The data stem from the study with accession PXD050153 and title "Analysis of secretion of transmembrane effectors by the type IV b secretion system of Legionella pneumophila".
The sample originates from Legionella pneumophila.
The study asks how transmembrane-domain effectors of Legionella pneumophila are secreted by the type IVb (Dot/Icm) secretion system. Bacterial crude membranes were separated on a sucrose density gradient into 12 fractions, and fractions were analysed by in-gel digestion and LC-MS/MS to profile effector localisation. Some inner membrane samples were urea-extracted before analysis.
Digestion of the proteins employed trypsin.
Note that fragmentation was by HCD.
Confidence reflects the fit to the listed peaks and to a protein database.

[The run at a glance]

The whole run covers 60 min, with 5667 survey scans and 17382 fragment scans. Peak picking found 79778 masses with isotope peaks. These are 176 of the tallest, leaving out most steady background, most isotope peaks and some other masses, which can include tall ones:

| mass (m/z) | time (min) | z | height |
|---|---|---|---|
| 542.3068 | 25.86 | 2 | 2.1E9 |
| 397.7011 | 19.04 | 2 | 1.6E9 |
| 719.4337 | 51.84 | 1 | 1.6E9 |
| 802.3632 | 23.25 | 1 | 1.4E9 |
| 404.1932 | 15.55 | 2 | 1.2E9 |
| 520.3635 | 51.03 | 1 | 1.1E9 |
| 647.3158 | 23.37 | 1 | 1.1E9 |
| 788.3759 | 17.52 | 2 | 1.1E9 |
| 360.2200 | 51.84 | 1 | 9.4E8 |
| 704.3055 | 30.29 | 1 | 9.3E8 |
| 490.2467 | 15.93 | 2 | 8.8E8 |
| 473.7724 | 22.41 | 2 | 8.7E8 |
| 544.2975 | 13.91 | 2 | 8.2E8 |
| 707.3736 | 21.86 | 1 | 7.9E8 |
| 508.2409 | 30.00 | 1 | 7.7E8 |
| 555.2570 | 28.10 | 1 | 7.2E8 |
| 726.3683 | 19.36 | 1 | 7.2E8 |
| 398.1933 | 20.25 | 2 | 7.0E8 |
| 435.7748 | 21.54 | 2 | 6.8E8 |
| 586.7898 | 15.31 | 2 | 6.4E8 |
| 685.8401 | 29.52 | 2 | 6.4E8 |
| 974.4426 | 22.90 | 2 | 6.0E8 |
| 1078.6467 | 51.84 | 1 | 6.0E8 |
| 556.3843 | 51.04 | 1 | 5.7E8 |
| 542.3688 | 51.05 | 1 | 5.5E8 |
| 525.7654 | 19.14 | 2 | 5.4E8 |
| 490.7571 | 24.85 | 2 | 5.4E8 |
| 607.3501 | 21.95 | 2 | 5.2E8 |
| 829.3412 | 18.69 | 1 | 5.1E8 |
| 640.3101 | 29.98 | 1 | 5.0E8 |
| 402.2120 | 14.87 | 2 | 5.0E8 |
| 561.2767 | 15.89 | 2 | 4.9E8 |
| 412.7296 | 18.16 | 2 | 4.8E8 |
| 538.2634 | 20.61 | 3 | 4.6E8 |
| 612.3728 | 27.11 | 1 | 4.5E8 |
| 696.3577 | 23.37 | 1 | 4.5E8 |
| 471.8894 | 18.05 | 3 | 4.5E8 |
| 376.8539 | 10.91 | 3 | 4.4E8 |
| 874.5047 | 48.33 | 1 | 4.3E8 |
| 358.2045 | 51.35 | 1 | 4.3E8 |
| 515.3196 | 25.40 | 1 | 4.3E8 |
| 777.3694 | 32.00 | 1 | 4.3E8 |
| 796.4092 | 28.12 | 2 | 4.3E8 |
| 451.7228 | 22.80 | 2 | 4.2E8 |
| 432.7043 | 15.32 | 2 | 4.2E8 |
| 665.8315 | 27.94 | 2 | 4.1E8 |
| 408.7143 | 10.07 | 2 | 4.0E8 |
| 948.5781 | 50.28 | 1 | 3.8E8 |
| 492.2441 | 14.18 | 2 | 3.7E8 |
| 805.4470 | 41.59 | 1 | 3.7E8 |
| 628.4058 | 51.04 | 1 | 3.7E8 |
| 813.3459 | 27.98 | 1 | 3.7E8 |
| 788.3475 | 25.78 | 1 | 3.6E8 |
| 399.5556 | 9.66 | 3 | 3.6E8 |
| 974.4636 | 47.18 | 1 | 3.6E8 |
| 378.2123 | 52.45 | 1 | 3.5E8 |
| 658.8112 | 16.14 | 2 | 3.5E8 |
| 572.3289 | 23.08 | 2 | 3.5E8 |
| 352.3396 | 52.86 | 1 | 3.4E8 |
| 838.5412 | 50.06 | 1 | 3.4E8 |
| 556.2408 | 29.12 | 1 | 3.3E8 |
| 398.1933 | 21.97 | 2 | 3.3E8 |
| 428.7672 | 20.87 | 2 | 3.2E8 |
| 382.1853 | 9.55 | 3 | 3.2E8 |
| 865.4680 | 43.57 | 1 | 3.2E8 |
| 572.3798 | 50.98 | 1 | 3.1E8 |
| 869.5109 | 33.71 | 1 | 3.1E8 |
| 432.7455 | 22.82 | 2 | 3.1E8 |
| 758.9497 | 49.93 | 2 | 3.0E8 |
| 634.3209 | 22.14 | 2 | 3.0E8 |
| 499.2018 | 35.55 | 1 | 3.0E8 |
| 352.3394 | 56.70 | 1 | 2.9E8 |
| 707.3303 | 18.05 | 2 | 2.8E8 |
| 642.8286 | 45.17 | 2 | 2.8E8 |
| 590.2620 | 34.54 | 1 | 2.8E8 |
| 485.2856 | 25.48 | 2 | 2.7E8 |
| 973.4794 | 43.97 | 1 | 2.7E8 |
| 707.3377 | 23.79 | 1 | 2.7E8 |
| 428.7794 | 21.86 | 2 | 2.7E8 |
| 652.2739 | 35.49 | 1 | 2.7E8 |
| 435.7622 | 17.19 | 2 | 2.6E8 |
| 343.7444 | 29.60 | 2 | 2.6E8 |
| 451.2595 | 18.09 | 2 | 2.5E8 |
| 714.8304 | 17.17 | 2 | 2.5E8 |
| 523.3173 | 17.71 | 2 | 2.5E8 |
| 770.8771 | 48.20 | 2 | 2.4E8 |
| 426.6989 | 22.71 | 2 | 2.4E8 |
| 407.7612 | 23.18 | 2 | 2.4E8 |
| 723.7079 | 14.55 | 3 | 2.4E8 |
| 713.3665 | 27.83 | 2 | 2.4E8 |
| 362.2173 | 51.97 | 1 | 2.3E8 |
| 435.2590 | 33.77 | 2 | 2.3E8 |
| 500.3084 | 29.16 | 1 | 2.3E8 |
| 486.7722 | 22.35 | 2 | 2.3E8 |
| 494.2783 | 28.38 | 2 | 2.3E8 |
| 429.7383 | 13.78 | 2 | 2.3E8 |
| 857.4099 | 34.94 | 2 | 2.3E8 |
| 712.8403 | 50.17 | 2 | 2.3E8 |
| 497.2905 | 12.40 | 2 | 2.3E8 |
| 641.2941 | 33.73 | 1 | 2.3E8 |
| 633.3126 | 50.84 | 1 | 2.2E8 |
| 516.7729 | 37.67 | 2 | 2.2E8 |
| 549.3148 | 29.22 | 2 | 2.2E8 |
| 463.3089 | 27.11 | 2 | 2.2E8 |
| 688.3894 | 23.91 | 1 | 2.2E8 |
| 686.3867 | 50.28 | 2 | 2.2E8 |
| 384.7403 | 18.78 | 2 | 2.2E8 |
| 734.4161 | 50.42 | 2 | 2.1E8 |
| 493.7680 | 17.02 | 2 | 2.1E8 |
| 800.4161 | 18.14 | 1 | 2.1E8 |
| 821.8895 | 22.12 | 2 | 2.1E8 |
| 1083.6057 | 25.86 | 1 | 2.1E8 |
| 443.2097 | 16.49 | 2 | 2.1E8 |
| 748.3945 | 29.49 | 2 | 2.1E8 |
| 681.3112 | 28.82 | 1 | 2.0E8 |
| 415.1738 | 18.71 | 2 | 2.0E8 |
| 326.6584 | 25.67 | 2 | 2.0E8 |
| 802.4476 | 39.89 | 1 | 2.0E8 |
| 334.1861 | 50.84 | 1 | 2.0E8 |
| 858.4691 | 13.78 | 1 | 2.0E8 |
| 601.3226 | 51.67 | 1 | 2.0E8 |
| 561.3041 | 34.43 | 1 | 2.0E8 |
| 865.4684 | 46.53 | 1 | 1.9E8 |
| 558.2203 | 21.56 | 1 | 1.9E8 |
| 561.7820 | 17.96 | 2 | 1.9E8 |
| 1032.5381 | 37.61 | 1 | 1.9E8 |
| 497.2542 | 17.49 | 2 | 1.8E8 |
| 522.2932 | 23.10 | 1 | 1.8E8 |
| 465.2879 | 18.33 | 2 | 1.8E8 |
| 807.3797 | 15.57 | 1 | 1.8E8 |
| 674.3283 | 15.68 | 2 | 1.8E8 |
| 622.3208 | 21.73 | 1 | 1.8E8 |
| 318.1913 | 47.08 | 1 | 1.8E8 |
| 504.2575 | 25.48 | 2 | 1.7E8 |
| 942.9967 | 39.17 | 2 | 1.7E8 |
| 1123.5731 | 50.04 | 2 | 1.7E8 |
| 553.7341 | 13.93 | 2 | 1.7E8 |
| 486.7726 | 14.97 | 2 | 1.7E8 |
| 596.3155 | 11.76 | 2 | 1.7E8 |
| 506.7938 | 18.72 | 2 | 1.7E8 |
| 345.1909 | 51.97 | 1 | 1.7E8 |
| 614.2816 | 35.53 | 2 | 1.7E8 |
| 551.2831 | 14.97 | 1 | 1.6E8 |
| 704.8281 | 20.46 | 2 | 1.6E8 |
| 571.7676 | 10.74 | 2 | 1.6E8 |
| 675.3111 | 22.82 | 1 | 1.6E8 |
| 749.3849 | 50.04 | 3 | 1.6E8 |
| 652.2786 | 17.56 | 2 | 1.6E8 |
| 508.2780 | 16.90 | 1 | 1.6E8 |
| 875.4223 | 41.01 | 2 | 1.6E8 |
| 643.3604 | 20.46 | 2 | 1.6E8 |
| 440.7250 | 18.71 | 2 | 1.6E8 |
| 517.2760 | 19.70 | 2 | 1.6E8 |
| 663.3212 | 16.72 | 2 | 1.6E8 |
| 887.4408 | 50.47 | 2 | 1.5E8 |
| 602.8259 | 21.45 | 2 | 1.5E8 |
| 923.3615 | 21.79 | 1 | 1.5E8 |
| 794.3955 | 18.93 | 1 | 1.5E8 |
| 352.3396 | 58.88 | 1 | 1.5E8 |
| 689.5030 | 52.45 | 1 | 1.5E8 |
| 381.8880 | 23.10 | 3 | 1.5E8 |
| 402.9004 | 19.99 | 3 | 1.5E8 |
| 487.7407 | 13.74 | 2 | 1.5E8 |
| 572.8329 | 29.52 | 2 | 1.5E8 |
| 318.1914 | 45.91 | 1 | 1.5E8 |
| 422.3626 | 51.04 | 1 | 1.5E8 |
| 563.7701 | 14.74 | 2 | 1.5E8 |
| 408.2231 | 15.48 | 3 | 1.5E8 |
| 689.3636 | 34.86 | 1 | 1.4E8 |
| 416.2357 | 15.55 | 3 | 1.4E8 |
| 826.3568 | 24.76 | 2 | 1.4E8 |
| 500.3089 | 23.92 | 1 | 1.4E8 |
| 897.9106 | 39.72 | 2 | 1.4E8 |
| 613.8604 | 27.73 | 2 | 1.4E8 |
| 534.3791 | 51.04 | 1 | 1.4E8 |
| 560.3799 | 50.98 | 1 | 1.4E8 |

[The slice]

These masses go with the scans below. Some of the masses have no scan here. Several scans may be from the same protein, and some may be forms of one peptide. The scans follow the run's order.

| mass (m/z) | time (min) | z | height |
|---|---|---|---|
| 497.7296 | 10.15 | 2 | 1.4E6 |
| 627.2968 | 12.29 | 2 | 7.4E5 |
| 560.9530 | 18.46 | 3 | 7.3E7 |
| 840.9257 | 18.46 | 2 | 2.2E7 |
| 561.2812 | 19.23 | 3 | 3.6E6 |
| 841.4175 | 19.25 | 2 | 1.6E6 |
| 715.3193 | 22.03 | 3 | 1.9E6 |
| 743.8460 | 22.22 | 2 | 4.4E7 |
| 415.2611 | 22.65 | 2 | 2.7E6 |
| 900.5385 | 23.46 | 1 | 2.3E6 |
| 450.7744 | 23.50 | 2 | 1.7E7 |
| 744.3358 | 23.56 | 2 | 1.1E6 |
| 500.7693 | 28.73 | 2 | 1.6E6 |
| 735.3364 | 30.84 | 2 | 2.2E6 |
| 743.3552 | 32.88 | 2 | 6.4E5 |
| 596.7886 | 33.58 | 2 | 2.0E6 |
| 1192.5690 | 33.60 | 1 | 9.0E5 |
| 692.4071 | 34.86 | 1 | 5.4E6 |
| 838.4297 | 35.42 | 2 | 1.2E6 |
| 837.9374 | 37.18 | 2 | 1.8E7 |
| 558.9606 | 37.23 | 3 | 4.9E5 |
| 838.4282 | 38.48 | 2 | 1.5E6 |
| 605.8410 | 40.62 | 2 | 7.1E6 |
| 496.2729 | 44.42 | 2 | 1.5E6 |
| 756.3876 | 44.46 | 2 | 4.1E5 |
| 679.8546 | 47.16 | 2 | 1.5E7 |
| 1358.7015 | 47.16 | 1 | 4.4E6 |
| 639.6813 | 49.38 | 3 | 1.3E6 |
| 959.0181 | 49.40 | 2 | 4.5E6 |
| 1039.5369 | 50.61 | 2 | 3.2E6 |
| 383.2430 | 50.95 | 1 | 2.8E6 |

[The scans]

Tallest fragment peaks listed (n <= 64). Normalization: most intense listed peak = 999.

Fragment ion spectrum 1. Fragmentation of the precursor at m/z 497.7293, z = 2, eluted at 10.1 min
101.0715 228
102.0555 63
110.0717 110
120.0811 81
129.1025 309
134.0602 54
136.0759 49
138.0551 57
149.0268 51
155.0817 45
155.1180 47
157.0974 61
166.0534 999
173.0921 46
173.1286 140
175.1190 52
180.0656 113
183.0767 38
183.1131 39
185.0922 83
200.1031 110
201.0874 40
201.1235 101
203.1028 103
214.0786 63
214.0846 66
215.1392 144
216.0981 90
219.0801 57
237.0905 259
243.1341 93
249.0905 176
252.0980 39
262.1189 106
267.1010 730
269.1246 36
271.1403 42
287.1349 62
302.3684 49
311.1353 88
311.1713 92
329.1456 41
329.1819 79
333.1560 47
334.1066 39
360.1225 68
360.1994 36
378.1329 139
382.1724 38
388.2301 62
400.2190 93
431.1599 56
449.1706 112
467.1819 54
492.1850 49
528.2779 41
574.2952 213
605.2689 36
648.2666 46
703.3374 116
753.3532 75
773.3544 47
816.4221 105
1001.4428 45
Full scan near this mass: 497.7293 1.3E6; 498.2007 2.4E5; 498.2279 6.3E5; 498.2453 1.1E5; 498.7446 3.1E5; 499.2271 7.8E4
ID: LSQAQAETM[Oxidation]
P(correct): 99%
From: OmpA family protein (JBJ86_09025, A0AAN5T580)
Explained peaks:
y1 +M[Oxidation]	166.05
y2 +T	267.10
y4 +AE	467.18
b2 +LS	201.12
b3 +Q	329.18
b4 +A	400.22
b5 +Q	528.28
y2-CH4SO	203.10
y2-H2O	249.09
y3-H2O	378.13
y4-H2O	449.17
y6-H2O	648.27
b2-H2O	183.11
b3-H2O	311.17
a2	173.13
int. AE-CO	173.09
int. AE-H2O	183.08
int. QA	200.10
int. AE	201.09
int. SQ	216.10
int. SQA-H2O	269.12
int. AQA	271.14
int. SQA	287.13
int. QAE-H2O	311.14
int. QAE	329.15
imm. Q	101.07
imm. E	102.06

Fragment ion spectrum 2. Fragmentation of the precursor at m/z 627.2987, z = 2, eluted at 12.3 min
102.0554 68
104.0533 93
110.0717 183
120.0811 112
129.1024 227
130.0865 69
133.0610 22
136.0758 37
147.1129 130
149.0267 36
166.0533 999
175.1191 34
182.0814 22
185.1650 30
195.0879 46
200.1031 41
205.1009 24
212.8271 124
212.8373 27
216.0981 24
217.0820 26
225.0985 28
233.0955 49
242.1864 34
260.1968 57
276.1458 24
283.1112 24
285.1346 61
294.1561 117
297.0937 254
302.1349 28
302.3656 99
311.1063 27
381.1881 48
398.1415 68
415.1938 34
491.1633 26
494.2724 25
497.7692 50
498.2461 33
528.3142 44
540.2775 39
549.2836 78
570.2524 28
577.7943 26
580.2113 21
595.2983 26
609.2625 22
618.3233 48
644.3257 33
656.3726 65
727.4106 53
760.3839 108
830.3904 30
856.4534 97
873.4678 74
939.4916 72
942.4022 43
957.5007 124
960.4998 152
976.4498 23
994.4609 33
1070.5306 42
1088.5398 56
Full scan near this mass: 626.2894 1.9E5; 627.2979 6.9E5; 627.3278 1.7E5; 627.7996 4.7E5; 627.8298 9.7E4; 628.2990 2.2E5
ID: KLSQAQAETMM[Oxidation]
P(correct): 99%
From: OmpA family protein (JBJ86_09025, A0AAN5T580)
Explained peaks:
y1 +M[Oxidation]	166.05
y2 +M	297.09
y3 +T	398.14
b2 +KL	242.19
b5 +SQA	528.31
b6 +Q	656.37
b7 +A	727.41
b8 +E	856.45
b9 +T	957.50
b10 +M	1088.54
y2-CH4SO	233.10
y5-H2O	580.21
b9-H2O	939.49
b10-H2O	1070.53
prec-CH4SO²⁺	595.30
int. QA	200.10
int. SQ	216.10
int. AET	302.13
int. SQAQ	415.19
imm. E	102.06
imm. M	104.05

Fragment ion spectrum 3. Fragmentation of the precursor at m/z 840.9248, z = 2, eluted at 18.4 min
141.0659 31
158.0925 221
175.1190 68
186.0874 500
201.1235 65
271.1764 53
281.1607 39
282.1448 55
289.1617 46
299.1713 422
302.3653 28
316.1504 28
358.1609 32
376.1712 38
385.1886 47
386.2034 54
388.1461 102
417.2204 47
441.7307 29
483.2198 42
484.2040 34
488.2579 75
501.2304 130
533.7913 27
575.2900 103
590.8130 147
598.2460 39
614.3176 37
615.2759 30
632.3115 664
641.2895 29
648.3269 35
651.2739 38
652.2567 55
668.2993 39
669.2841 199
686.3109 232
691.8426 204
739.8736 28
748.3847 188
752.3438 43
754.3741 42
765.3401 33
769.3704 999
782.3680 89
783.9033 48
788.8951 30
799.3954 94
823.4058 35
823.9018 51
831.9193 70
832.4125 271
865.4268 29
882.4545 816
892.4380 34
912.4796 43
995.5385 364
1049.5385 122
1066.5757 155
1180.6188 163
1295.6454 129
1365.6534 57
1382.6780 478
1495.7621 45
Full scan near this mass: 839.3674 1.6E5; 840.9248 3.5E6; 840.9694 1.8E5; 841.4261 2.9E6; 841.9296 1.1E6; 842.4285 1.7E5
ID: NAISDNAIIHGSAQNR
P(correct): 99%
From: OmpA family protein (JBJ86_09025, A0AAN5T580)
Explained peaks:
y1 +R	175.12
y2 +N	289.16
y3 +Q	417.22
y4 +A	488.26
y5 +S	575.29
y6 +G	632.31
y7 +H	769.37
y8 +I	882.45
y8²⁺	441.73
y9 +I	995.54
y10 +A	1066.58
y10²⁺	533.79
y11 +N	1180.62
y11²⁺	590.81
y12 +D	1295.65
y12²⁺	648.33
y13 +S	1382.68
y13²⁺	691.84
y14 +I	1495.76
y14²⁺	748.38
y15²⁺ +A	783.90
b2 +NA	186.09
b3 +I	299.17
b4 +S	386.20
b5 +D	501.23
b6 +N	615.28
b7 +A	686.31
b8 +I	799.40
b9 +I	912.48
b10 +H	1049.54
y7-NH3	752.34
y8-NH3	865.43
y13-NH3	1365.65
y14-NH3²⁺	739.87
b3-H2O	281.16
b3-NH3	282.14
b5-H2O	483.22
b5-NH3	484.20
b6-NH3	598.25
b7-H2O	668.30
b7-NH3	669.28
b8-NH3	782.37
a2	158.09
a3	271.18
prec-H2O²⁺	831.92
prec-NH3²⁺	832.41
int. IS	201.12
int. ISD	316.15
int. SDNA	388.15

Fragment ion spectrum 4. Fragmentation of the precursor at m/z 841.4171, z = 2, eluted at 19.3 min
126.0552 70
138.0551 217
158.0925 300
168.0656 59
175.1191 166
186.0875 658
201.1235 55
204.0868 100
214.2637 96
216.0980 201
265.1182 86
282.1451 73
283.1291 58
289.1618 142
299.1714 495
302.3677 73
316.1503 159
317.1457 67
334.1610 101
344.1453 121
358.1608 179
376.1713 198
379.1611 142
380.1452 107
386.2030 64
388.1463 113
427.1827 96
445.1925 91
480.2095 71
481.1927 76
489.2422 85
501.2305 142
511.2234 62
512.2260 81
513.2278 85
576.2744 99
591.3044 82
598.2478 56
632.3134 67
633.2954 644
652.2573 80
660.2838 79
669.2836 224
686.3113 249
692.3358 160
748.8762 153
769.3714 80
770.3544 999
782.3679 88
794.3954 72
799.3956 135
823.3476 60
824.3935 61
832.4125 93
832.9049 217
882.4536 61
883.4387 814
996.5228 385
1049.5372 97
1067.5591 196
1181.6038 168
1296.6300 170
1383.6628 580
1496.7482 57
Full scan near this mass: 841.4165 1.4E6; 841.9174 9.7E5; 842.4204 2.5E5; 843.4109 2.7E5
Relative to scan 3, the neutral mass is about 0.98 Da heavier. Shared peaks include scan 3's b3, b4, b5, b7, b8, b10, y1 and y2. Moved by the same mass: scan 3's y4 to 489.24, y5 to 576.27, y6 to 633.30, y7 to 770.35, y8 to 883.44.
ID: NAISDNAIIHGSAQ[Deamidated]NR
P(correct): 95%
From: OmpA family protein (JBJ86_09025, A0AAN5T580)
Explained peaks:
y1 +R	175.12
y2 +N	289.16
y4 +AQ[Deamidated]	489.24
y5 +S	576.27
y6 +G	633.30
y7 +H	770.35
y8 +I	883.44
y9 +I	996.52
y10 +A	1067.56
y11 +N	1181.60
y11²⁺	591.30
y12 +D	1296.63
y13 +S	1383.66
y13²⁺	692.34
y14 +I	1496.75
y14²⁺	748.88
b2 +NA	186.09
b3 +I	299.17
b4 +S	386.20
b5 +D	501.23
b7 +NA	686.31
b8 +I	799.40
b10 +IH	1049.54
b3-NH3	282.15
b6-NH3	598.25
b7-NH3	669.28
b8-NH3	782.37
a2	158.09
prec-H2O²⁺	832.41
prec-NH3²⁺	832.90
int. IS	201.12
int. GSA	216.10
int. ISD	316.15
int. SDNA	388.15

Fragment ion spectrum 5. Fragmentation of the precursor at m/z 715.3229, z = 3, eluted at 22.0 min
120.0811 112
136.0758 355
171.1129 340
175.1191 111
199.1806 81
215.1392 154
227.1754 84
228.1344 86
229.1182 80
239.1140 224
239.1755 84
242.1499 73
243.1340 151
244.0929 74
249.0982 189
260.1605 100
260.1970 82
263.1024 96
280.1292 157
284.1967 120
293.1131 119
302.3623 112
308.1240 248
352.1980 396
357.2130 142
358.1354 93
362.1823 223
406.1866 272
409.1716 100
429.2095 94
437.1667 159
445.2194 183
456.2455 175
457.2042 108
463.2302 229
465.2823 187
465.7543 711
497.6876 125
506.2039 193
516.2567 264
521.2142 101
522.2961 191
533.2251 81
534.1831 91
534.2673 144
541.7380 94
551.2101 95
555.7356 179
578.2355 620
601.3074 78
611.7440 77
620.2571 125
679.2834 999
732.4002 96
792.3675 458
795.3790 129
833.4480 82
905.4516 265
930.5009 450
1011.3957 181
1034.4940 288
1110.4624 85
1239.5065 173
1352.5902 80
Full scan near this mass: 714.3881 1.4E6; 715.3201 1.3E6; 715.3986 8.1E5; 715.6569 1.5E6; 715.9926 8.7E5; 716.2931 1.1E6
ID: LEEHNC[Carbamidomethyl]NNVELITGDAC[Carbamidomethyl]R
P(correct): 99%
From: Protein-L-isoaspartate O-methyltransferase (pcm, Q5ZXN1)
Explained peaks:
y1 +R	175.12
y3 +AC[Carbamidomethyl]	406.19
y4 +D	521.21
y5 +G	578.24
y6 +T	679.28
y7 +I	792.37
y8 +L	905.45
y9 +E	1034.49
b2 +LE	243.13
b8	1011.40
b8²⁺	506.20
b9 +V	1110.46
b9²⁺	555.74
b10 +E	1239.51
b10²⁺	620.26
b11 +L	1352.59
b8-NH3²⁺	497.69
b10-NH3²⁺	611.74
a2	215.14
int. GDA	244.09
int. NVEL	456.25
int. NNVE	457.20

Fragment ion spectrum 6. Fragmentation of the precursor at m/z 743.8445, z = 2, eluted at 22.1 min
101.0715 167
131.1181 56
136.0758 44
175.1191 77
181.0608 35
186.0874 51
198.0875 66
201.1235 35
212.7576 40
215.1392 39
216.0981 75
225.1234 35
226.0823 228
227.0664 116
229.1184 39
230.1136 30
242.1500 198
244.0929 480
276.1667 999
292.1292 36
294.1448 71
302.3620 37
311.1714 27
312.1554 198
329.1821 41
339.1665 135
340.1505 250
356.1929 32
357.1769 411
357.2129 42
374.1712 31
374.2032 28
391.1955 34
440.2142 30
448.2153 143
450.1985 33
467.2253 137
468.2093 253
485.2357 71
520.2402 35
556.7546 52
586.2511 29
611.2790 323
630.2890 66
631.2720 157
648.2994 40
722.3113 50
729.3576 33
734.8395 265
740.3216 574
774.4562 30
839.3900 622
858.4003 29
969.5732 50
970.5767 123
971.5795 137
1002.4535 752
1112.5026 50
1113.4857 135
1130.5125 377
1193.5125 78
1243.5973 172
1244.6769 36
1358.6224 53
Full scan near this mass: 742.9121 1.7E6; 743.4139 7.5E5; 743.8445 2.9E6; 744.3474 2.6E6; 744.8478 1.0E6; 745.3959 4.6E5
ID: QDIQYVEYGDTR
P(correct): 99%
From: OmpA family protein (JBJ86_09025, A0AAN5T580)
Explained peaks:
y1 +R	175.12
y2 +T	276.17
y3 +D	391.20
y4 +G	448.22
y5 +Y	611.28
y6 +E	740.32
y7 +V	839.39
y8 +Y	1002.45
y9 +Q	1130.51
y10 +I	1243.60
y11 +D	1358.62
b2 +QD	244.09
b3 +I	357.18
b4 +Q	485.24
b5 +Y	648.30
y3-NH3	374.17
y6-H2O	722.31
y9-H2O	1112.50
y9-NH3	1113.49
y9-H2O²⁺	556.75
b2-H2O	226.08
b2-NH3	227.07
b3-H2O	339.17
b3-NH3	340.15
b4-H2O	467.23
b4-NH3	468.21
b5-H2O	630.29
b5-NH3	631.27
b6-H2O	729.36
b7-H2O	858.40
b10-H2O	1193.51
a1	101.07
a2	216.10
a3	329.18
prec-H2O²⁺	734.84
int. DI-CO	201.12
int. DI	229.12
int. IQ	242.15
int. QY	292.13
int. DIQY	520.24
imm. Y	136.08

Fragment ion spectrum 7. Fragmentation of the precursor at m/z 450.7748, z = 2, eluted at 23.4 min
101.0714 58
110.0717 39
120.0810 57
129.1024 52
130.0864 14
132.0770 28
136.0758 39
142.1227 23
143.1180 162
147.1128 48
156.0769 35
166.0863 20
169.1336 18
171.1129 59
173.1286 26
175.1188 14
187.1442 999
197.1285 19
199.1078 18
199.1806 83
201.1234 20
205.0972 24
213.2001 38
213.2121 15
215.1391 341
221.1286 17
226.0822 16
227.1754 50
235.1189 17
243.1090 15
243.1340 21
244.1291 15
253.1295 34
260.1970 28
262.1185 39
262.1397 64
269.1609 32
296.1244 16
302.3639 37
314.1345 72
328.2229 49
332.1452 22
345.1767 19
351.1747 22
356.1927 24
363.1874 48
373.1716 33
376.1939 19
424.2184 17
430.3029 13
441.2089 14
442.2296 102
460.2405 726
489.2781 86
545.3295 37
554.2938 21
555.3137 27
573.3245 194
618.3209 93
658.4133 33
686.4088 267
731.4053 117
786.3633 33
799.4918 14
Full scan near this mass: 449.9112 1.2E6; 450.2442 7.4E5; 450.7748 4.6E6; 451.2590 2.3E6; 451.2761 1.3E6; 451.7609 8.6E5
ID: TLIIPTDK
P(correct): 99%
From: OmpA family protein (JBJ86_09025, A0AAN5T580)
Explained peaks:
y1 +K	147.11
y2 +D	262.14
y3 +T	363.19
y4 +P	460.24
y5 +I	573.32
y6 +I	686.41
y7 +L	799.49
b2 +TL	215.14
b3 +I	328.22
y1-H2O	129.10
y1-NH3	130.09
y2-H2O	244.13
y3-H2O	345.18
y4-H2O	442.23
y5-H2O	555.31
b2-H2O	197.13
a2	187.14
int. PT-CO	171.11
int. PT	199.11
int. LI-CO	199.18
int. LI	227.18
int. PTD-H2O	296.12
int. PTD	314.13

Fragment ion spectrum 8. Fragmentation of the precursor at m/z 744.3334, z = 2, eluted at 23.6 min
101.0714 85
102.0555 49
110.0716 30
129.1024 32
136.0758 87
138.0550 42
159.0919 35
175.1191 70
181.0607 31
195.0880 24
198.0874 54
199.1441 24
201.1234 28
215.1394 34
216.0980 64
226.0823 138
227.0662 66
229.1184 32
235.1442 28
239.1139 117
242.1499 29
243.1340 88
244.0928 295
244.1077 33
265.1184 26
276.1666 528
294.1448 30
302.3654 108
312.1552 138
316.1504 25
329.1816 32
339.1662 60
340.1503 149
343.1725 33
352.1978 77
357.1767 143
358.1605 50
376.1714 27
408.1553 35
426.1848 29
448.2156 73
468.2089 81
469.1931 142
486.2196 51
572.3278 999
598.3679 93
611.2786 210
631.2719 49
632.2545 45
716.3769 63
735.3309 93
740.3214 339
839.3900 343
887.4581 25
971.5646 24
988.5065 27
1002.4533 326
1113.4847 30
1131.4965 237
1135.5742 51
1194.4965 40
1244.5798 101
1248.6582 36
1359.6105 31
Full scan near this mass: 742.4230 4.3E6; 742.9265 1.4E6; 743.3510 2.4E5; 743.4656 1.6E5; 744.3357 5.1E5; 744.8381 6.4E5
Relative to scan 6, this peptide measures about 0.98 Da heavier. Recurring here: that scan's b3, y1, y2, y4, y5, y6, y7 and y8. Moved by the same mass: scan 6's b4 to 486.22, y9 to 1131.50, y10 to 1244.58, y11 to 1359.61.
ID: QDIQ[Deamidated]YVEYGDTR
P(correct): 90%
From: OmpA family protein (JBJ86_09025, A0AAN5T580)
Explained peaks:
y1 +R	175.12
y2 +T	276.17
y4 +GD	448.22
y5 +Y	611.28
y6 +E	740.32
y7 +V	839.39
y8 +Y	1002.45
y9 +Q[Deamidated]	1131.50
y10 +I	1244.58
y11 +D	1359.61
b2 +QD	244.09
b3 +I	357.18
b4 +Q[Deamidated]	486.22
y9-H2O	1113.48
b2-H2O	226.08
b2-NH3	227.07
b3-H2O	339.17
b3-NH3	340.15
b4-H2O	468.21
b4-NH3	469.19
b5-H2O	631.27
b5-NH3	632.25
b10-H2O	1194.50
a1	101.07
a2	216.10
a3	329.18
prec-H2O²⁺	735.33
int. DI-CO	201.12
int. IQ[Deamidated]-CO	215.14
int. DI	229.12
int. IQ[Deamidated]	243.13
int. DIQ[Deamidated]	358.16
imm. E	102.06
imm. Y	136.08

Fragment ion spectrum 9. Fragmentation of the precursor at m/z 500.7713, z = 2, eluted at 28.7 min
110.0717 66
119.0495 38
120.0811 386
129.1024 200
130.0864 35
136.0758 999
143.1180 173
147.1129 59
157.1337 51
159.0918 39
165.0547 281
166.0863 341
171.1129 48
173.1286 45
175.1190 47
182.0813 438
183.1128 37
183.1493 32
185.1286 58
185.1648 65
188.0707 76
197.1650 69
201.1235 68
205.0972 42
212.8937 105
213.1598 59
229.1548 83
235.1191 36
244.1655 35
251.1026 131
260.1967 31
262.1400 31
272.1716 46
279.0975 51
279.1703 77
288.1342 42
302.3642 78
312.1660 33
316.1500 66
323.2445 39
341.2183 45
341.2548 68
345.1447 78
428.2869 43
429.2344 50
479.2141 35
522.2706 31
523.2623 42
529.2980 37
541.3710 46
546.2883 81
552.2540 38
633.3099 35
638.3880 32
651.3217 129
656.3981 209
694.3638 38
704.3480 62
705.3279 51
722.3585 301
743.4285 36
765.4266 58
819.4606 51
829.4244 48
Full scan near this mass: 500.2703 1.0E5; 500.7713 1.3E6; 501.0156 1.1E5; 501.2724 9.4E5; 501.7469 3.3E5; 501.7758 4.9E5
ID: KVISIDYY
P(correct): 98%
From: Protein-L-isoaspartate O-methyltransferase (pcm, Q5ZXN1)
Explained peaks:
y1 +Y	182.08
y2 +Y	345.14
b3 +KVI	341.25
b4 +S	428.29
b5 +I	541.37
b6 +D	656.40
b7 +Y	819.46
b3-H2O	323.24
b6-H2O	638.39
int. SID	316.15
int. ISID	429.23
int. SIDY	479.21
imm. Y	136.08

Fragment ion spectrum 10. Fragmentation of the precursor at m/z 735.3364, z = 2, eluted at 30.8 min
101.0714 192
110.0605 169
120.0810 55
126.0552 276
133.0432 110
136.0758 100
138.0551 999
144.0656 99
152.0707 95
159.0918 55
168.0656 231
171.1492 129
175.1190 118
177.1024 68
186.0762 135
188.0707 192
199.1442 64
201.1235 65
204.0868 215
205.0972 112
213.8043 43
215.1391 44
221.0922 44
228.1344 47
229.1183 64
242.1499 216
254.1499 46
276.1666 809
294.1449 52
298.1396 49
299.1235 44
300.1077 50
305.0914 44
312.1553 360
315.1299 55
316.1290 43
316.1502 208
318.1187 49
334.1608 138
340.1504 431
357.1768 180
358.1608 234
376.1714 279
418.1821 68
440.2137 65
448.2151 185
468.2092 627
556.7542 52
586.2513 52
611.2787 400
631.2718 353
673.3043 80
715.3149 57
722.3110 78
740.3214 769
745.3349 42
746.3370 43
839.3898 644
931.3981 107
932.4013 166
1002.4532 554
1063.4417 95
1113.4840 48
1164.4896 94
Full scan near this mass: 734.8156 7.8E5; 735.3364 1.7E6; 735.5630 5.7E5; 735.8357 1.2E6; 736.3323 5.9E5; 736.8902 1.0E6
Relative to scan 6, this peptide measures about 17.02 Da lighter. Recurring here: scan 6's y1, y2, y4, y5, y6, y7 and y8. Shifted by that mass: that scan's b4 to 468.21, b5 to 631.27.
ID: [Gln->pyro-Glu]-QDIQYVEYGDTR
P(correct): 90%
From: OmpA family protein (JBJ86_09025, A0AAN5T580)
Explained peaks:
y1 +R	175.12
y2 +T	276.17
y4 +GD	448.22
y5 +Y	611.28
y6 +E	740.32
y7 +V	839.39
y8 +Y	1002.45
b3 +[Gln->pyro-Glu]-QDI	340.15
b4 +Q	468.21
b5 +Y	631.27
y6-H2O	722.31
y9-NH3	1113.48
y9-H2O²⁺	556.75
a3	312.16
a4	440.21
int. DI-CO	201.12
int. YG	221.09
int. DI	229.12
int. IQ	242.15
int. DIQ	357.18
imm. Q	101.07
imm. Y	136.08

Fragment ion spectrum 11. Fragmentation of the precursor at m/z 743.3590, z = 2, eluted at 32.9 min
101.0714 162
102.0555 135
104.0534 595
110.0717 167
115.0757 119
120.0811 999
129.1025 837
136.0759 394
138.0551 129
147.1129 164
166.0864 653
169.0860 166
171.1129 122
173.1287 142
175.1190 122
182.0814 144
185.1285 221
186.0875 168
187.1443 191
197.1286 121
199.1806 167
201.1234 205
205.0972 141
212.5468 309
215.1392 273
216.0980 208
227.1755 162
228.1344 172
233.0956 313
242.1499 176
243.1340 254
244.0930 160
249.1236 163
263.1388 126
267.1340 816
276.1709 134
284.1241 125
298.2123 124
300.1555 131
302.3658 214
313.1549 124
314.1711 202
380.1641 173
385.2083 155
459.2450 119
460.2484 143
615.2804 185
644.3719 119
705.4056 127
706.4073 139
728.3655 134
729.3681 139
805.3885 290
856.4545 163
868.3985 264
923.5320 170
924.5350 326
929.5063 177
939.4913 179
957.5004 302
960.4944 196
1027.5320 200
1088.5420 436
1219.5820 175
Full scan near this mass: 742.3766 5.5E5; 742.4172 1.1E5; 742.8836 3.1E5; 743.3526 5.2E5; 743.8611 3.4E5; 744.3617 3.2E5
Compared with scan 2, the neutral mass is about 232.12 Da heavier. The peaks in common include that scan's b8, b9 and b10.
ID: KLSQAQAETMMTF
P(correct): 90%
From: OmpA family protein (JBJ86_09025, A0AAN5T580)
Explained peaks:
y1 +F	166.09
y2 +T	267.13
b8	856.45
b9 +T	957.50
b10 +M	1088.54
b11 +M	1219.58
y2-H2O	249.12
y3-H2O	380.16
b9-H2O	939.49
a9	929.51
imm. Q	101.07
imm. E	102.06
imm. M	104.05
imm. F	120.08

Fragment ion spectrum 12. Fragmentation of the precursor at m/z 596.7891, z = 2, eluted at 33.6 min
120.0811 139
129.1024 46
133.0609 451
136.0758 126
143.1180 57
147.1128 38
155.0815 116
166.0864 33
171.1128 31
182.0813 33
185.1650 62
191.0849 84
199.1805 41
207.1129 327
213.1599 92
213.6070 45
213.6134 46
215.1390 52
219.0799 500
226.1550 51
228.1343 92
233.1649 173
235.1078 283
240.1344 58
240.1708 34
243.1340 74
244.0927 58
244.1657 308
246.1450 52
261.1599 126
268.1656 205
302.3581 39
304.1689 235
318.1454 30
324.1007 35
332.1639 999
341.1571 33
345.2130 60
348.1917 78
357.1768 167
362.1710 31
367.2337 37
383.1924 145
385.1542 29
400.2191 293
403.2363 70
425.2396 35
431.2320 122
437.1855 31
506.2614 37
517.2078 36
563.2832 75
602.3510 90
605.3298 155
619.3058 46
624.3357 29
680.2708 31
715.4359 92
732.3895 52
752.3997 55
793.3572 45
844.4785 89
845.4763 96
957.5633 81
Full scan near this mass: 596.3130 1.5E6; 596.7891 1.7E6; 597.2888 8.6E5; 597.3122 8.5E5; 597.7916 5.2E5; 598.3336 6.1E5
ID: LNEIC[Carbamidomethyl]YPGLN
P(correct): 99%
From: OmpA family protein (JBJ86_09025, A0AAN5T580)
Explained peaks:
y1 +N	133.06
y2 +L	246.15
y4 +PG	400.22
y5 +Y	563.28
b2 +LN	228.13
b3 +E	357.18
b6 +IC[Carbamidomethyl]Y	793.36
y4-NH3	383.19
imm. Y	136.08

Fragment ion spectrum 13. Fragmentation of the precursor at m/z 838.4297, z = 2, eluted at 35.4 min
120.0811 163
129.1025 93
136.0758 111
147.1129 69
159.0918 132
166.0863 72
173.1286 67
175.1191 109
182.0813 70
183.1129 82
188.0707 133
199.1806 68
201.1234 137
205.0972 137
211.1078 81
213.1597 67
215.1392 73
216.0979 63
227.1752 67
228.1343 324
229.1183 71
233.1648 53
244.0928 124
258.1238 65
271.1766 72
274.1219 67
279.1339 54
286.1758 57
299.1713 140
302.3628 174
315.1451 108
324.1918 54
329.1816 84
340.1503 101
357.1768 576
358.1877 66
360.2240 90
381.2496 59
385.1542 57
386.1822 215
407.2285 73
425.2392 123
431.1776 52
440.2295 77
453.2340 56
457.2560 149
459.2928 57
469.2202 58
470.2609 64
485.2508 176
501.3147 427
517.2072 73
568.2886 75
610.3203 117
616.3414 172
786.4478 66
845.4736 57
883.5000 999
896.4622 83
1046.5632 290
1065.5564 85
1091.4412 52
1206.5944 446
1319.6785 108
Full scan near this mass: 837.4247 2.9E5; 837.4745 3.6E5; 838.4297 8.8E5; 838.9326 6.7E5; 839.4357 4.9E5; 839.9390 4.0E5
Relative to scan 12, the neutral mass is about 483.28 Da heavier. The peaks in common include scan 12's b2 and b3. Moved by the same mass: that scan's y1 to 616.34 (y5 here), y4 to 883.50 (y8 here), y5 to 1046.56 (y9 here).
ID: LNEIC[Carbamidomethyl]YPGLN[Deamidated]NVIR
P(correct): 95%
From: OmpA family protein (JBJ86_09025, A0AAN5T580)
Explained peaks:
y1 +R	175.12
y4 +NVI	501.31
y5 +N[Deamidated]	616.34
y7 +GL	786.45
y8 +P	883.50
y9 +Y	1046.56
y10 +C[Carbamidomethyl]	1206.59
y11 +I	1319.68
b2 +LN	228.13
b3 +E	357.18
b4 +I	470.26
y2-NH3	271.18
b2-NH3	211.11
b3-NH3	340.15
b4-NH3	453.23
a3	329.18
int. LN[Deamidated]-CO	201.12
int. VI	213.16
int. NE-CO	216.10
int. LN[Deamidated]	229.12
int. NE	244.09
int. IC[Carbamidomethyl]	274.12
int. NEIC[Carbamidomethyl]	517.21
imm. Y	136.08

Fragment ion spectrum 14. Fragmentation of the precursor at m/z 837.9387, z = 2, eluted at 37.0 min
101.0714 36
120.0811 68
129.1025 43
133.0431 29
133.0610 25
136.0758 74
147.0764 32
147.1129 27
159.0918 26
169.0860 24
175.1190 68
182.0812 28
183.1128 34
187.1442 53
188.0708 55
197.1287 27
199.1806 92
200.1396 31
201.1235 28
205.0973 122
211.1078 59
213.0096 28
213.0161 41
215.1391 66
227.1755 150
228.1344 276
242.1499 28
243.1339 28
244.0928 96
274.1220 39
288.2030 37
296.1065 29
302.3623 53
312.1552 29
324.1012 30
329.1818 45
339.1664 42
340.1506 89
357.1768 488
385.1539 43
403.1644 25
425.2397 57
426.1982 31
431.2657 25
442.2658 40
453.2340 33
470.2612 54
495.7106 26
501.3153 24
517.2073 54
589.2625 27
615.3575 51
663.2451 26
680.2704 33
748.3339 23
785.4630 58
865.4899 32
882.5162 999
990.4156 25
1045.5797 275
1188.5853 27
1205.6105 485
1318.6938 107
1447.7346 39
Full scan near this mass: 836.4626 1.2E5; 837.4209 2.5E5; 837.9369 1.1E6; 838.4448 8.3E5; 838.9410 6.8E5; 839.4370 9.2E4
Relative to scan 13, the neutral mass is about 0.98 Da lighter. Recurring here: scan 13's b2, b3, b4, y1 and y4. Moved by the same mass: scan 13's y5 to 615.36, y7 to 785.46, y8 to 882.52, y9 to 1045.58, y10 to 1205.61.
ID: LNEIC[Carbamidomethyl]YPGLNNVIR
P(correct): 99%
From: OmpA family protein (JBJ86_09025, A0AAN5T580)
Explained peaks:
y1 +R	175.12
y2 +I	288.20
y4 +NV	501.32
y5 +N	615.36
y7 +GL	785.46
y8 +P	882.52
y9 +Y	1045.58
y10 +C[Carbamidomethyl]	1205.61
y11 +I	1318.69
y12 +E	1447.73
b2 +LN	228.13
b3 +E	357.18
b4 +I	470.26
y8-NH3	865.49
y10-NH3	1188.59
b2-NH3	211.11
b3-H2O	339.17
b3-NH3	340.15
b4-NH3	453.23
a2	200.14
a3	329.18
a4	442.27
int. EI-CO	215.14
int. EI	243.13
int. NE	244.09
int. IC[Carbamidomethyl]	274.12
int. C[Carbamidomethyl]Y-CO	296.11
int. C[Carbamidomethyl]Y	324.10
int. EIC[Carbamidomethyl]-H2O	385.15
int. EIC[Carbamidomethyl]	403.16
int. NEIC[Carbamidomethyl]	517.21
imm. C(cam)	133.04
imm. Y	136.08

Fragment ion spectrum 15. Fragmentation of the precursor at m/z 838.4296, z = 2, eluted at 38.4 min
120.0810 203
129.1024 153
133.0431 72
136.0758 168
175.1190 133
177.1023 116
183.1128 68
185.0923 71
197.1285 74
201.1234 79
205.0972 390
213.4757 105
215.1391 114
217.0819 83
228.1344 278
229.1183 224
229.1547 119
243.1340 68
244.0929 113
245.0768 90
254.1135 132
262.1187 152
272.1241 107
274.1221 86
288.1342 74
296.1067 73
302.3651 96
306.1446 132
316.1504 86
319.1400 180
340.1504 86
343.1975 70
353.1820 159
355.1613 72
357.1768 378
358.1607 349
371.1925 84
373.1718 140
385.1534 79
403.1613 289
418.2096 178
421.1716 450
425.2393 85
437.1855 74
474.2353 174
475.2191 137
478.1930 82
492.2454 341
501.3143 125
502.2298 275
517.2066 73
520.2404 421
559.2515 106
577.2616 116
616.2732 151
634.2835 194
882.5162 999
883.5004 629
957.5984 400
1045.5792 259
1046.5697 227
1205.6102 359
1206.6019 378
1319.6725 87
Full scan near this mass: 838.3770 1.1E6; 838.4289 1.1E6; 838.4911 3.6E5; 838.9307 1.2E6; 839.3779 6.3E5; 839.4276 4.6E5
The same precursor as scan 13, but 3 min later. The peaks in common include that scan's b2, b3, y1, y4, y8, y9, y10 and y11.
ID: LNEIC[Carbamidomethyl]YPGLN[Deamidated]NVIR
P(correct): 65%
Other candidates: LN[Deamidated]EIC[Carbamidomethyl]YPGLNNVIR 25%
Positional isomers that this scan does not fully resolve.
From: OmpA family protein (JBJ86_09025, A0AAN5T580)
Explained peaks (first sequence):
y1 +R	175.12
y4 +NVI	501.31
y8	883.50
y9 +Y	1046.57
y10 +C[Carbamidomethyl]	1206.60
y11 +I	1319.67
b2 +LN	228.13
b3 +E	357.18
b3-NH3	340.15
int. IC[Carbamidomethyl]Y	437.19
int. NEIC[Carbamidomethyl]	517.21
imm. C(cam)	133.04
imm. Y	136.08

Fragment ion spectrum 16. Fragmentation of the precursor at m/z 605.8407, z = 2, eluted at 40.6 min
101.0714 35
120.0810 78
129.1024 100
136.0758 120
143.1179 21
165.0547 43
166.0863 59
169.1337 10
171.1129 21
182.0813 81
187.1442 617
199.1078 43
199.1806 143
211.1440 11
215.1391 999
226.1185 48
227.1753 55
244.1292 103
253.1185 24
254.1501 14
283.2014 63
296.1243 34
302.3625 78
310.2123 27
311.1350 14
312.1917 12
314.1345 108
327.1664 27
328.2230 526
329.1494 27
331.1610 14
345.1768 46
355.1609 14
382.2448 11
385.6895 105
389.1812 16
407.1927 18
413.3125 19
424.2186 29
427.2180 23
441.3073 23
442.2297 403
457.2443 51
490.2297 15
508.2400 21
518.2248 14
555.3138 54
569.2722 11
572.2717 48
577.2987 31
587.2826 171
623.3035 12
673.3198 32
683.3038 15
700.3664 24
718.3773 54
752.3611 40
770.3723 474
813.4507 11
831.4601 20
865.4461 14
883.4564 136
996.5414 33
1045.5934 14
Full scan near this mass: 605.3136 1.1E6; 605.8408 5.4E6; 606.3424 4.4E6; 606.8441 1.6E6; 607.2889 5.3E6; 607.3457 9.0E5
Relative to scan 7, this peptide measures about 310.13 Da heavier. Recurring here: scan 7's b2 and b3. Moved by the same mass: scan 7's y1 to 457.24 (y3 here), y2 to 572.27 (y4 here), y3 to 673.32 (y5 here), y4 to 770.37 (y6 here), y5 to 883.46 (y7 here).
ID: TLIIPTDKYF
P(correct): 99%
From: OmpA family protein (JBJ86_09025, A0AAN5T580)
Explained peaks:
y1 +F	166.09
y2 +Y	329.15
y3 +K	457.24
y4 +D	572.27
y5 +T	673.32
y6 +P	770.37
y6²⁺	385.69
y7 +I	883.46
y7²⁺	442.23
y8 +I	996.54
y9²⁺ +L	555.31
b2 +TL	215.14
b3 +I	328.22
b4 +I	441.31
b9	1045.59
y6-H2O	752.36
y7-H2O	865.45
b3-H2O	310.21
a2	187.14
a4	413.31
int. PT-CO	171.11
int. PT	199.11
int. LI-CO	199.18
int. IP	211.14
int. LI	227.18
int. DK	244.13
int. PTD-H2O	296.12
int. IPT	312.19
int. PTD	314.13
int. TDK-H2O	327.17
int. TDK	345.18
int. DKY	407.19
int. IPTD	427.22
int. TDKY	508.24
imm. F	120.08
imm. Y	136.08

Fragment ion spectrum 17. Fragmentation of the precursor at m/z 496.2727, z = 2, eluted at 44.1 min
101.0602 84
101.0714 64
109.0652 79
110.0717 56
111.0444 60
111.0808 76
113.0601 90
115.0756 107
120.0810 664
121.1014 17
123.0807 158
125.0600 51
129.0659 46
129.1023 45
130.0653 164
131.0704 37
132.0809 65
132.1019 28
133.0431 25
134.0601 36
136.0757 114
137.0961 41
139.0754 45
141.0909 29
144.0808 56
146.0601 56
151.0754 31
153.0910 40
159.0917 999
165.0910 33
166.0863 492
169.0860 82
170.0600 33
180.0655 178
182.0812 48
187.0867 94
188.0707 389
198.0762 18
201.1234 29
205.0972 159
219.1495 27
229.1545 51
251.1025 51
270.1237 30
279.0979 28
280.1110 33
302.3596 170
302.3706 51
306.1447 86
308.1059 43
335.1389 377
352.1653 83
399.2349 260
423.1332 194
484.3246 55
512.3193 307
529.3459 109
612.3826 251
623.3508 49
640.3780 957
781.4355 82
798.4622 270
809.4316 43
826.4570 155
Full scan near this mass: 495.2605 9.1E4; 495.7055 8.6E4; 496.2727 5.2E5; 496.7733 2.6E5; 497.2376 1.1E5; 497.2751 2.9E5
ID: RIEIQWF
P(correct): 85%
Other candidates: none of these 15%
From: OmpA family protein (JBJ86_09025, A0AAN5T580)
Explained peaks:
y1 +F	166.09
y2 +W	352.17
b3 +RIE	399.23
b4 +I	512.32
b5 +Q	640.38
b6 +W	826.46
b5-NH3	623.35
b6-NH3	809.43
a4	484.32
a5	612.38
a6	798.46
imm. Q	101.07
imm. F	120.08
imm. W	159.09

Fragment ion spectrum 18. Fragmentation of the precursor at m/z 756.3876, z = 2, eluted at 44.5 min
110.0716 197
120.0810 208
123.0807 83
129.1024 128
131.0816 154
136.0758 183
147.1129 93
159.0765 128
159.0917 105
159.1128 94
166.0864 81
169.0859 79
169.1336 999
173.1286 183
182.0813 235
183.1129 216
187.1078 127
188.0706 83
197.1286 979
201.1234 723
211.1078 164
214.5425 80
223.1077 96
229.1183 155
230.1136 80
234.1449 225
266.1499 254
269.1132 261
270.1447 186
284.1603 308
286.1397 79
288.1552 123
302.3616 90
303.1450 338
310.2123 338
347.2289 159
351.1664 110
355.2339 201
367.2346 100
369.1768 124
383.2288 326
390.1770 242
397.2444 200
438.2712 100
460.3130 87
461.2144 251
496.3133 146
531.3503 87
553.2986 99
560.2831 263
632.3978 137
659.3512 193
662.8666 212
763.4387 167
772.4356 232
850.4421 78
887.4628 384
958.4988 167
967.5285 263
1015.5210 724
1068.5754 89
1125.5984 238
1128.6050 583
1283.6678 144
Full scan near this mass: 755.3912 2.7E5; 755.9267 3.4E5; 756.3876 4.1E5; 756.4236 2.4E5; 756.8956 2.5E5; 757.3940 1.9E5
ID: EVGTGTGFMTALLSK
P(correct): 90%
From: Protein-L-isoaspartate O-methyltransferase (pcm, Q5ZXN1)
Explained peaks:
y1 +K	147.11
y2 +S	234.14
y3 +L	347.23
y4 +L	460.31
y5 +A	531.35
y6 +T	632.40
y7 +M	763.44
y9 +GF	967.53
y10 +T	1068.58
y11 +G	1125.60
y13 +GT	1283.67
b2 +EV	229.12
b3 +G	286.14
y1-H2O	129.10
b2-H2O	211.11
b4-H2O	369.18
a2	201.12
imm. F	120.08

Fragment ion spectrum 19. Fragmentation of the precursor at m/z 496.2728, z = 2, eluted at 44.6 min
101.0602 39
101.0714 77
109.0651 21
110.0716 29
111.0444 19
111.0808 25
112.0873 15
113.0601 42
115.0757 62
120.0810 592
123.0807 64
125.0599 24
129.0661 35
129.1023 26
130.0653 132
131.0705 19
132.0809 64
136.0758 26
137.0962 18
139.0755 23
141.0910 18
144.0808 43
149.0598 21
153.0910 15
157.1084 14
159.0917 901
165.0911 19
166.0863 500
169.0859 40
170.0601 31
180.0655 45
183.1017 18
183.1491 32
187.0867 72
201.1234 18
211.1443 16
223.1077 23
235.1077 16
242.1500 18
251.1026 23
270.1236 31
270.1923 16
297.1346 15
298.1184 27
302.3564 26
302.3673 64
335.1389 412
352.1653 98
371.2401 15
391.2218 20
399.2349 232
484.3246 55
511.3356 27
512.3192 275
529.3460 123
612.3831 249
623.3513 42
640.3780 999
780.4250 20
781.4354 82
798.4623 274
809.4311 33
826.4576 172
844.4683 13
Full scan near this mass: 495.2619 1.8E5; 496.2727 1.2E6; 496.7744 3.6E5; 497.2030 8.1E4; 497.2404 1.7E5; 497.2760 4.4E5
The same precursor as scan 17. Shared peaks include scan 17's b3, b4, b5, b6, y1 and y2.
ID: RIEIQWF
P(correct): 95%
From: OmpA family protein (JBJ86_09025, A0AAN5T580)
Explained peaks:
y1 +F	166.09
y2 +W	352.17
b2 +RI	270.19
b3 +E	399.23
b4 +I	512.32
b5 +Q	640.38
b6 +W	826.46
b5-NH3	623.35
b6-NH3	809.43
a3	371.24
a4	484.32
a5	612.38
a6	798.46
int. IQ	242.15
imm. Q	101.07
imm. R-NH3	112.09
imm. F	120.08
imm. W	159.09

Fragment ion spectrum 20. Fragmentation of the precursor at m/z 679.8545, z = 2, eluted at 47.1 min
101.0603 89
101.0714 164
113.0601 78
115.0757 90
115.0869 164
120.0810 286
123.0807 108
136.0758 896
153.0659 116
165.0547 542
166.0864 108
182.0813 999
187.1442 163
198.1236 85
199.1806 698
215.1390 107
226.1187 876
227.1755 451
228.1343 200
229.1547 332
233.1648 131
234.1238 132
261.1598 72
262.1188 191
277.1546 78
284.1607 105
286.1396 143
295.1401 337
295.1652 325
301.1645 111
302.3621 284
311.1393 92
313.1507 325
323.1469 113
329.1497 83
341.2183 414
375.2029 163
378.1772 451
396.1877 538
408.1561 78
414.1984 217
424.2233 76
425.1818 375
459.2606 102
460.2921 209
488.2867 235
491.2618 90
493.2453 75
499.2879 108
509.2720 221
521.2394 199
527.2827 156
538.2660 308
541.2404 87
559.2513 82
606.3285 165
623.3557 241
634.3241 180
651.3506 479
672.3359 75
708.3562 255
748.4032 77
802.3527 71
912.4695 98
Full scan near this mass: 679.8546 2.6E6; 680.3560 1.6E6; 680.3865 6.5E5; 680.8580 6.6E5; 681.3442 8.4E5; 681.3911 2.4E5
ID: LLNFYPQSTIY
P(correct): 99%
From: OmpA family protein (JBJ86_09025, A0AAN5T580)
Explained peaks:
y1 +Y	182.08
y2 +I	295.17
y6	708.36
b2 +LL	227.18
b3 +N	341.22
b4 +F	488.29
b5 +Y	651.35
b6 +P	748.40
y2-H2O	277.15
b5-NH3	634.32
a2	199.18
a4	460.29
a5	623.36
int. PQS-H2O	295.14
int. PQS	313.15
int. LNF	375.20
int. PQST	414.20
int. NFY	425.18
int. PQSTI	527.28
int. LNFY	538.27
imm. Q	101.07
imm. F	120.08
imm. Y	136.08

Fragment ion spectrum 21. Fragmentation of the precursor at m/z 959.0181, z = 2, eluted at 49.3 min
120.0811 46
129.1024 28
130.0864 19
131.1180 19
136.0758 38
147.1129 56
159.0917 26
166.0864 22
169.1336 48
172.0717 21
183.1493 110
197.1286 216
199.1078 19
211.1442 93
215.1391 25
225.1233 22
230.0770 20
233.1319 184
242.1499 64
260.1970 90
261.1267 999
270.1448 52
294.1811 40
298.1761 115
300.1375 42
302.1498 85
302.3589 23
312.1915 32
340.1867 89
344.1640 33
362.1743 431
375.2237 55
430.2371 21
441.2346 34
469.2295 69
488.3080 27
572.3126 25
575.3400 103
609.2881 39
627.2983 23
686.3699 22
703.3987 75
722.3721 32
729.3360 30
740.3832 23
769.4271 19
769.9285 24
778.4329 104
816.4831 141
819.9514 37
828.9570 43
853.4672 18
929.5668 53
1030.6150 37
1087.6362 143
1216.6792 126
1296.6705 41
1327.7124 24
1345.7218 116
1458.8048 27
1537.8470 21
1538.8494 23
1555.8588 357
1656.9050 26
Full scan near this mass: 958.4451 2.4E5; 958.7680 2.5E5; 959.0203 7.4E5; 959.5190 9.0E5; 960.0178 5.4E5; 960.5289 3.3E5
ID: M[Oxidation]LTPLEEGTILQSLDLK
P(correct): 99%
From: Protein-L-isoaspartate O-methyltransferase (pcm, Q5ZXN1)
Explained peaks:
y1 +K	147.11
y2 +L	260.20
y3 +D	375.22
y4 +L	488.31
y5 +S	575.34
y6 +Q	703.40
y7 +L	816.48
y8 +I	929.57
y9 +T	1030.62
y10 +G	1087.64
y11 +E	1216.68
y12 +E	1345.72
y13 +L	1458.80
y14 +P	1555.86
y14²⁺	778.43
y15 +T	1656.91
y15²⁺	828.96
b2 +M[Oxidation]L	261.13
b3 +T	362.17
b5 +PL	572.31
y1-H2O	129.10
y1-NH3	130.09
y6-NH3	686.37
y12-H2O	1327.71
y14-H2O	1537.85
y14-H2O²⁺	769.43
y15-H2O²⁺	819.95
b2-CH4SO	197.13
b3-CH4SO	298.18
b3-H2O	344.16
a2	233.13
int. PL-CO	183.15
int. TP	199.11
int. PL	211.14
int. LT	215.14
int. LQ	242.15
int. LTP-H2O	294.18
int. LTP	312.19
int. PLE	340.19
int. TPLE	441.23
int. PLEE	469.23
int. PLEEGT	627.30
y14-H2O²⁺ 13C	769.93
y14-H2O 13C	1538.85

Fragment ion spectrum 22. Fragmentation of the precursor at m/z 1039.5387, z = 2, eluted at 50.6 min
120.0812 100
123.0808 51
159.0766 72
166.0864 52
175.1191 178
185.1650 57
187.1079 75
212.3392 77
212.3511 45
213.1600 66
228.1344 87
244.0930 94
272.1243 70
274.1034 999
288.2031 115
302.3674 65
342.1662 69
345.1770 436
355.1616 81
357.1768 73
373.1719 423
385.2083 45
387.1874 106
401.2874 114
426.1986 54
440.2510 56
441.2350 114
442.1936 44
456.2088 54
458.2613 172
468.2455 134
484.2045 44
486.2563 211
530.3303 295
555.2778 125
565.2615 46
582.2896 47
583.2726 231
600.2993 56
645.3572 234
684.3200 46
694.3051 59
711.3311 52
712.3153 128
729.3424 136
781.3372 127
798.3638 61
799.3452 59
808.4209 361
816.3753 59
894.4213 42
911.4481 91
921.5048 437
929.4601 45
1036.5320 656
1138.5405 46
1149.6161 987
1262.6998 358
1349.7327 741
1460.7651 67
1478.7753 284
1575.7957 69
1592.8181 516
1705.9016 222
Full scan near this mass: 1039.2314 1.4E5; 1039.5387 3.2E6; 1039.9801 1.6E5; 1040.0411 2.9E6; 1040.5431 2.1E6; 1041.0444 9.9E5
ID: TGDVLNESILDLYDEILR
P(correct): 50%
Other candidates: TGDVLNESILDLYDELLR 50%
Mass alone cannot separate the I and L versions.
From: Protein-L-isoaspartate O-methyltransferase (pcm, Q5ZXN1)
Explained peaks (first sequence):
y1 +R	175.12
y2 +L	288.20
y3 +I	401.29
y4 +E	530.33
y5 +D	645.36
y6 +Y	808.42
y7 +L	921.50
y8 +D	1036.53
y9 +L	1149.62
y10 +I	1262.70
y11 +S	1349.73
y12 +E	1478.78
y13 +N	1592.82
y14 +L	1705.90
b2 +TG	159.08
b3 +D	274.10
b4 +V	373.17
b5 +L	486.26
b6 +N	600.30
b7 +E	729.34
b8 +S	816.38
b9 +I	929.46
y12-H2O	1460.77
y13-NH3	1575.80
b4-H2O	355.16
b5-H2O	468.25
b6-H2O	582.29
b6-NH3	583.27
b7-H2O	711.33
b7-NH3	712.32
b8-H2O	798.36
b8-NH3	799.35
b9-H2O	911.45
a4	345.18
a5	458.26
int. VL-CO	185.17
int. VL	213.16
int. LN	228.13
int. NE	244.09
int. GDV	272.12
int. LNE	357.18
int. GDVL	385.21

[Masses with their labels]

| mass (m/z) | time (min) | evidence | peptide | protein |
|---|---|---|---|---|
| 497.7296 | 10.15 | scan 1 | LSQAQAETM[Oxidation] | OmpA family protein (A0AAN5T580) |
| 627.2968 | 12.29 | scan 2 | KLSQAQAETMM[Oxidation] | OmpA family protein (A0AAN5T580) |
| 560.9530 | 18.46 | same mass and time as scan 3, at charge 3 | NAISDNAIIHGSAQNR | OmpA family protein (A0AAN5T580) |
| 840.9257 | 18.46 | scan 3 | NAISDNAIIHGSAQNR | OmpA family protein (A0AAN5T580) |
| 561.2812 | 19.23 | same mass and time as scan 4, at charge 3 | NAISDNAIIHGSAQ[Deamidated]NR | OmpA family protein (A0AAN5T580) |
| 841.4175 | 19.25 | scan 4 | NAISDNAIIHGSAQ[Deamidated]NR | OmpA family protein (A0AAN5T580) |
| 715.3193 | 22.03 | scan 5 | LEEHNC[Carbamidomethyl]NNVELITGDAC[Carbamidomethyl]R | pcm |
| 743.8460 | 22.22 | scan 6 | QDIQYVEYGDTR | OmpA family protein (A0AAN5T580) |
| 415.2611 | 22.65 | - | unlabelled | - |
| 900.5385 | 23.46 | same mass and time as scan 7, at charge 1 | TLIIPTDK | OmpA family protein (A0AAN5T580) |
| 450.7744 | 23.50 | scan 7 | TLIIPTDK | OmpA family protein (A0AAN5T580) |
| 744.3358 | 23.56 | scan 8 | QDIQ[Deamidated]YVEYGDTR | OmpA family protein (A0AAN5T580) |
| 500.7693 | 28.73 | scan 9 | KVISIDYY | pcm |
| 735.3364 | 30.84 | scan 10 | [Gln->pyro-Glu]-QDIQYVEYGDTR | OmpA family protein (A0AAN5T580) |
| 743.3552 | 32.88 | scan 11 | KLSQAQAETMMTF | OmpA family protein (A0AAN5T580) |
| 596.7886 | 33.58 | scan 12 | LNEIC[Carbamidomethyl]YPGLN | OmpA family protein (A0AAN5T580) |
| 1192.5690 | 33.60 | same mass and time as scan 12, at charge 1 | LNEIC[Carbamidomethyl]YPGLN | OmpA family protein (A0AAN5T580) |
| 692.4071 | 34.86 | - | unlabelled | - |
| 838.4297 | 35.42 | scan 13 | LNEIC[Carbamidomethyl]YPGLN[Deamidated]NVIR | OmpA family protein (A0AAN5T580) |
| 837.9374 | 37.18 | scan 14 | LNEIC[Carbamidomethyl]YPGLNNVIR | OmpA family protein (A0AAN5T580) |
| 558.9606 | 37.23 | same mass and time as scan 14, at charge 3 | LNEIC[Carbamidomethyl]YPGLNNVIR | OmpA family protein (A0AAN5T580) |
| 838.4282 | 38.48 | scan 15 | LNEIC[Carbamidomethyl]YPGLN[Deamidated]NVIR (site uncertain) | OmpA family protein (A0AAN5T580) |
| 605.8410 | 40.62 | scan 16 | TLIIPTDKYF | OmpA family protein (A0AAN5T580) |
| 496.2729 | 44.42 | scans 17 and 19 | RIEIQWF | OmpA family protein (A0AAN5T580) |
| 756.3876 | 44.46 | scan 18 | EVGTGTGFMTALLSK | pcm |
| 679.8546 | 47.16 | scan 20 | LLNFYPQSTIY | OmpA family protein (A0AAN5T580) |
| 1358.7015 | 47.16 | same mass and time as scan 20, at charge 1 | LLNFYPQSTIY | OmpA family protein (A0AAN5T580) |
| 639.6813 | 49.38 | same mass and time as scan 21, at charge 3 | M[Oxidation]LTPLEEGTILQSLDLK | pcm |
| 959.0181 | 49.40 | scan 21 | M[Oxidation]LTPLEEGTILQSLDLK | pcm |
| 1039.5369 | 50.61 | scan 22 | TGDVLNESILDLYDEILR (I or L uncertain) | pcm |
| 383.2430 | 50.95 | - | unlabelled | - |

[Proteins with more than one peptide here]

- Scans 1, 2, 3, 4, 6, 7, 8, 10, 11, 12, 13, 14, 15, 16, 17, 19 and 20: 11 peptides of OmpA family protein (JBJ86_09025, A0AAN5T580). These scans cover residues 112-133, 140-164, 180-192 and 212-234 of its 249 residues.
- Scans 5, 9, 18, 21 and 22: 5 peptides of Protein-L-isoaspartate O-methyltransferase (pcm, Q5ZXN1). These scans cover residues 24-41, 67-83, 90-104, 108-115 and 126-143 of its 224 residues.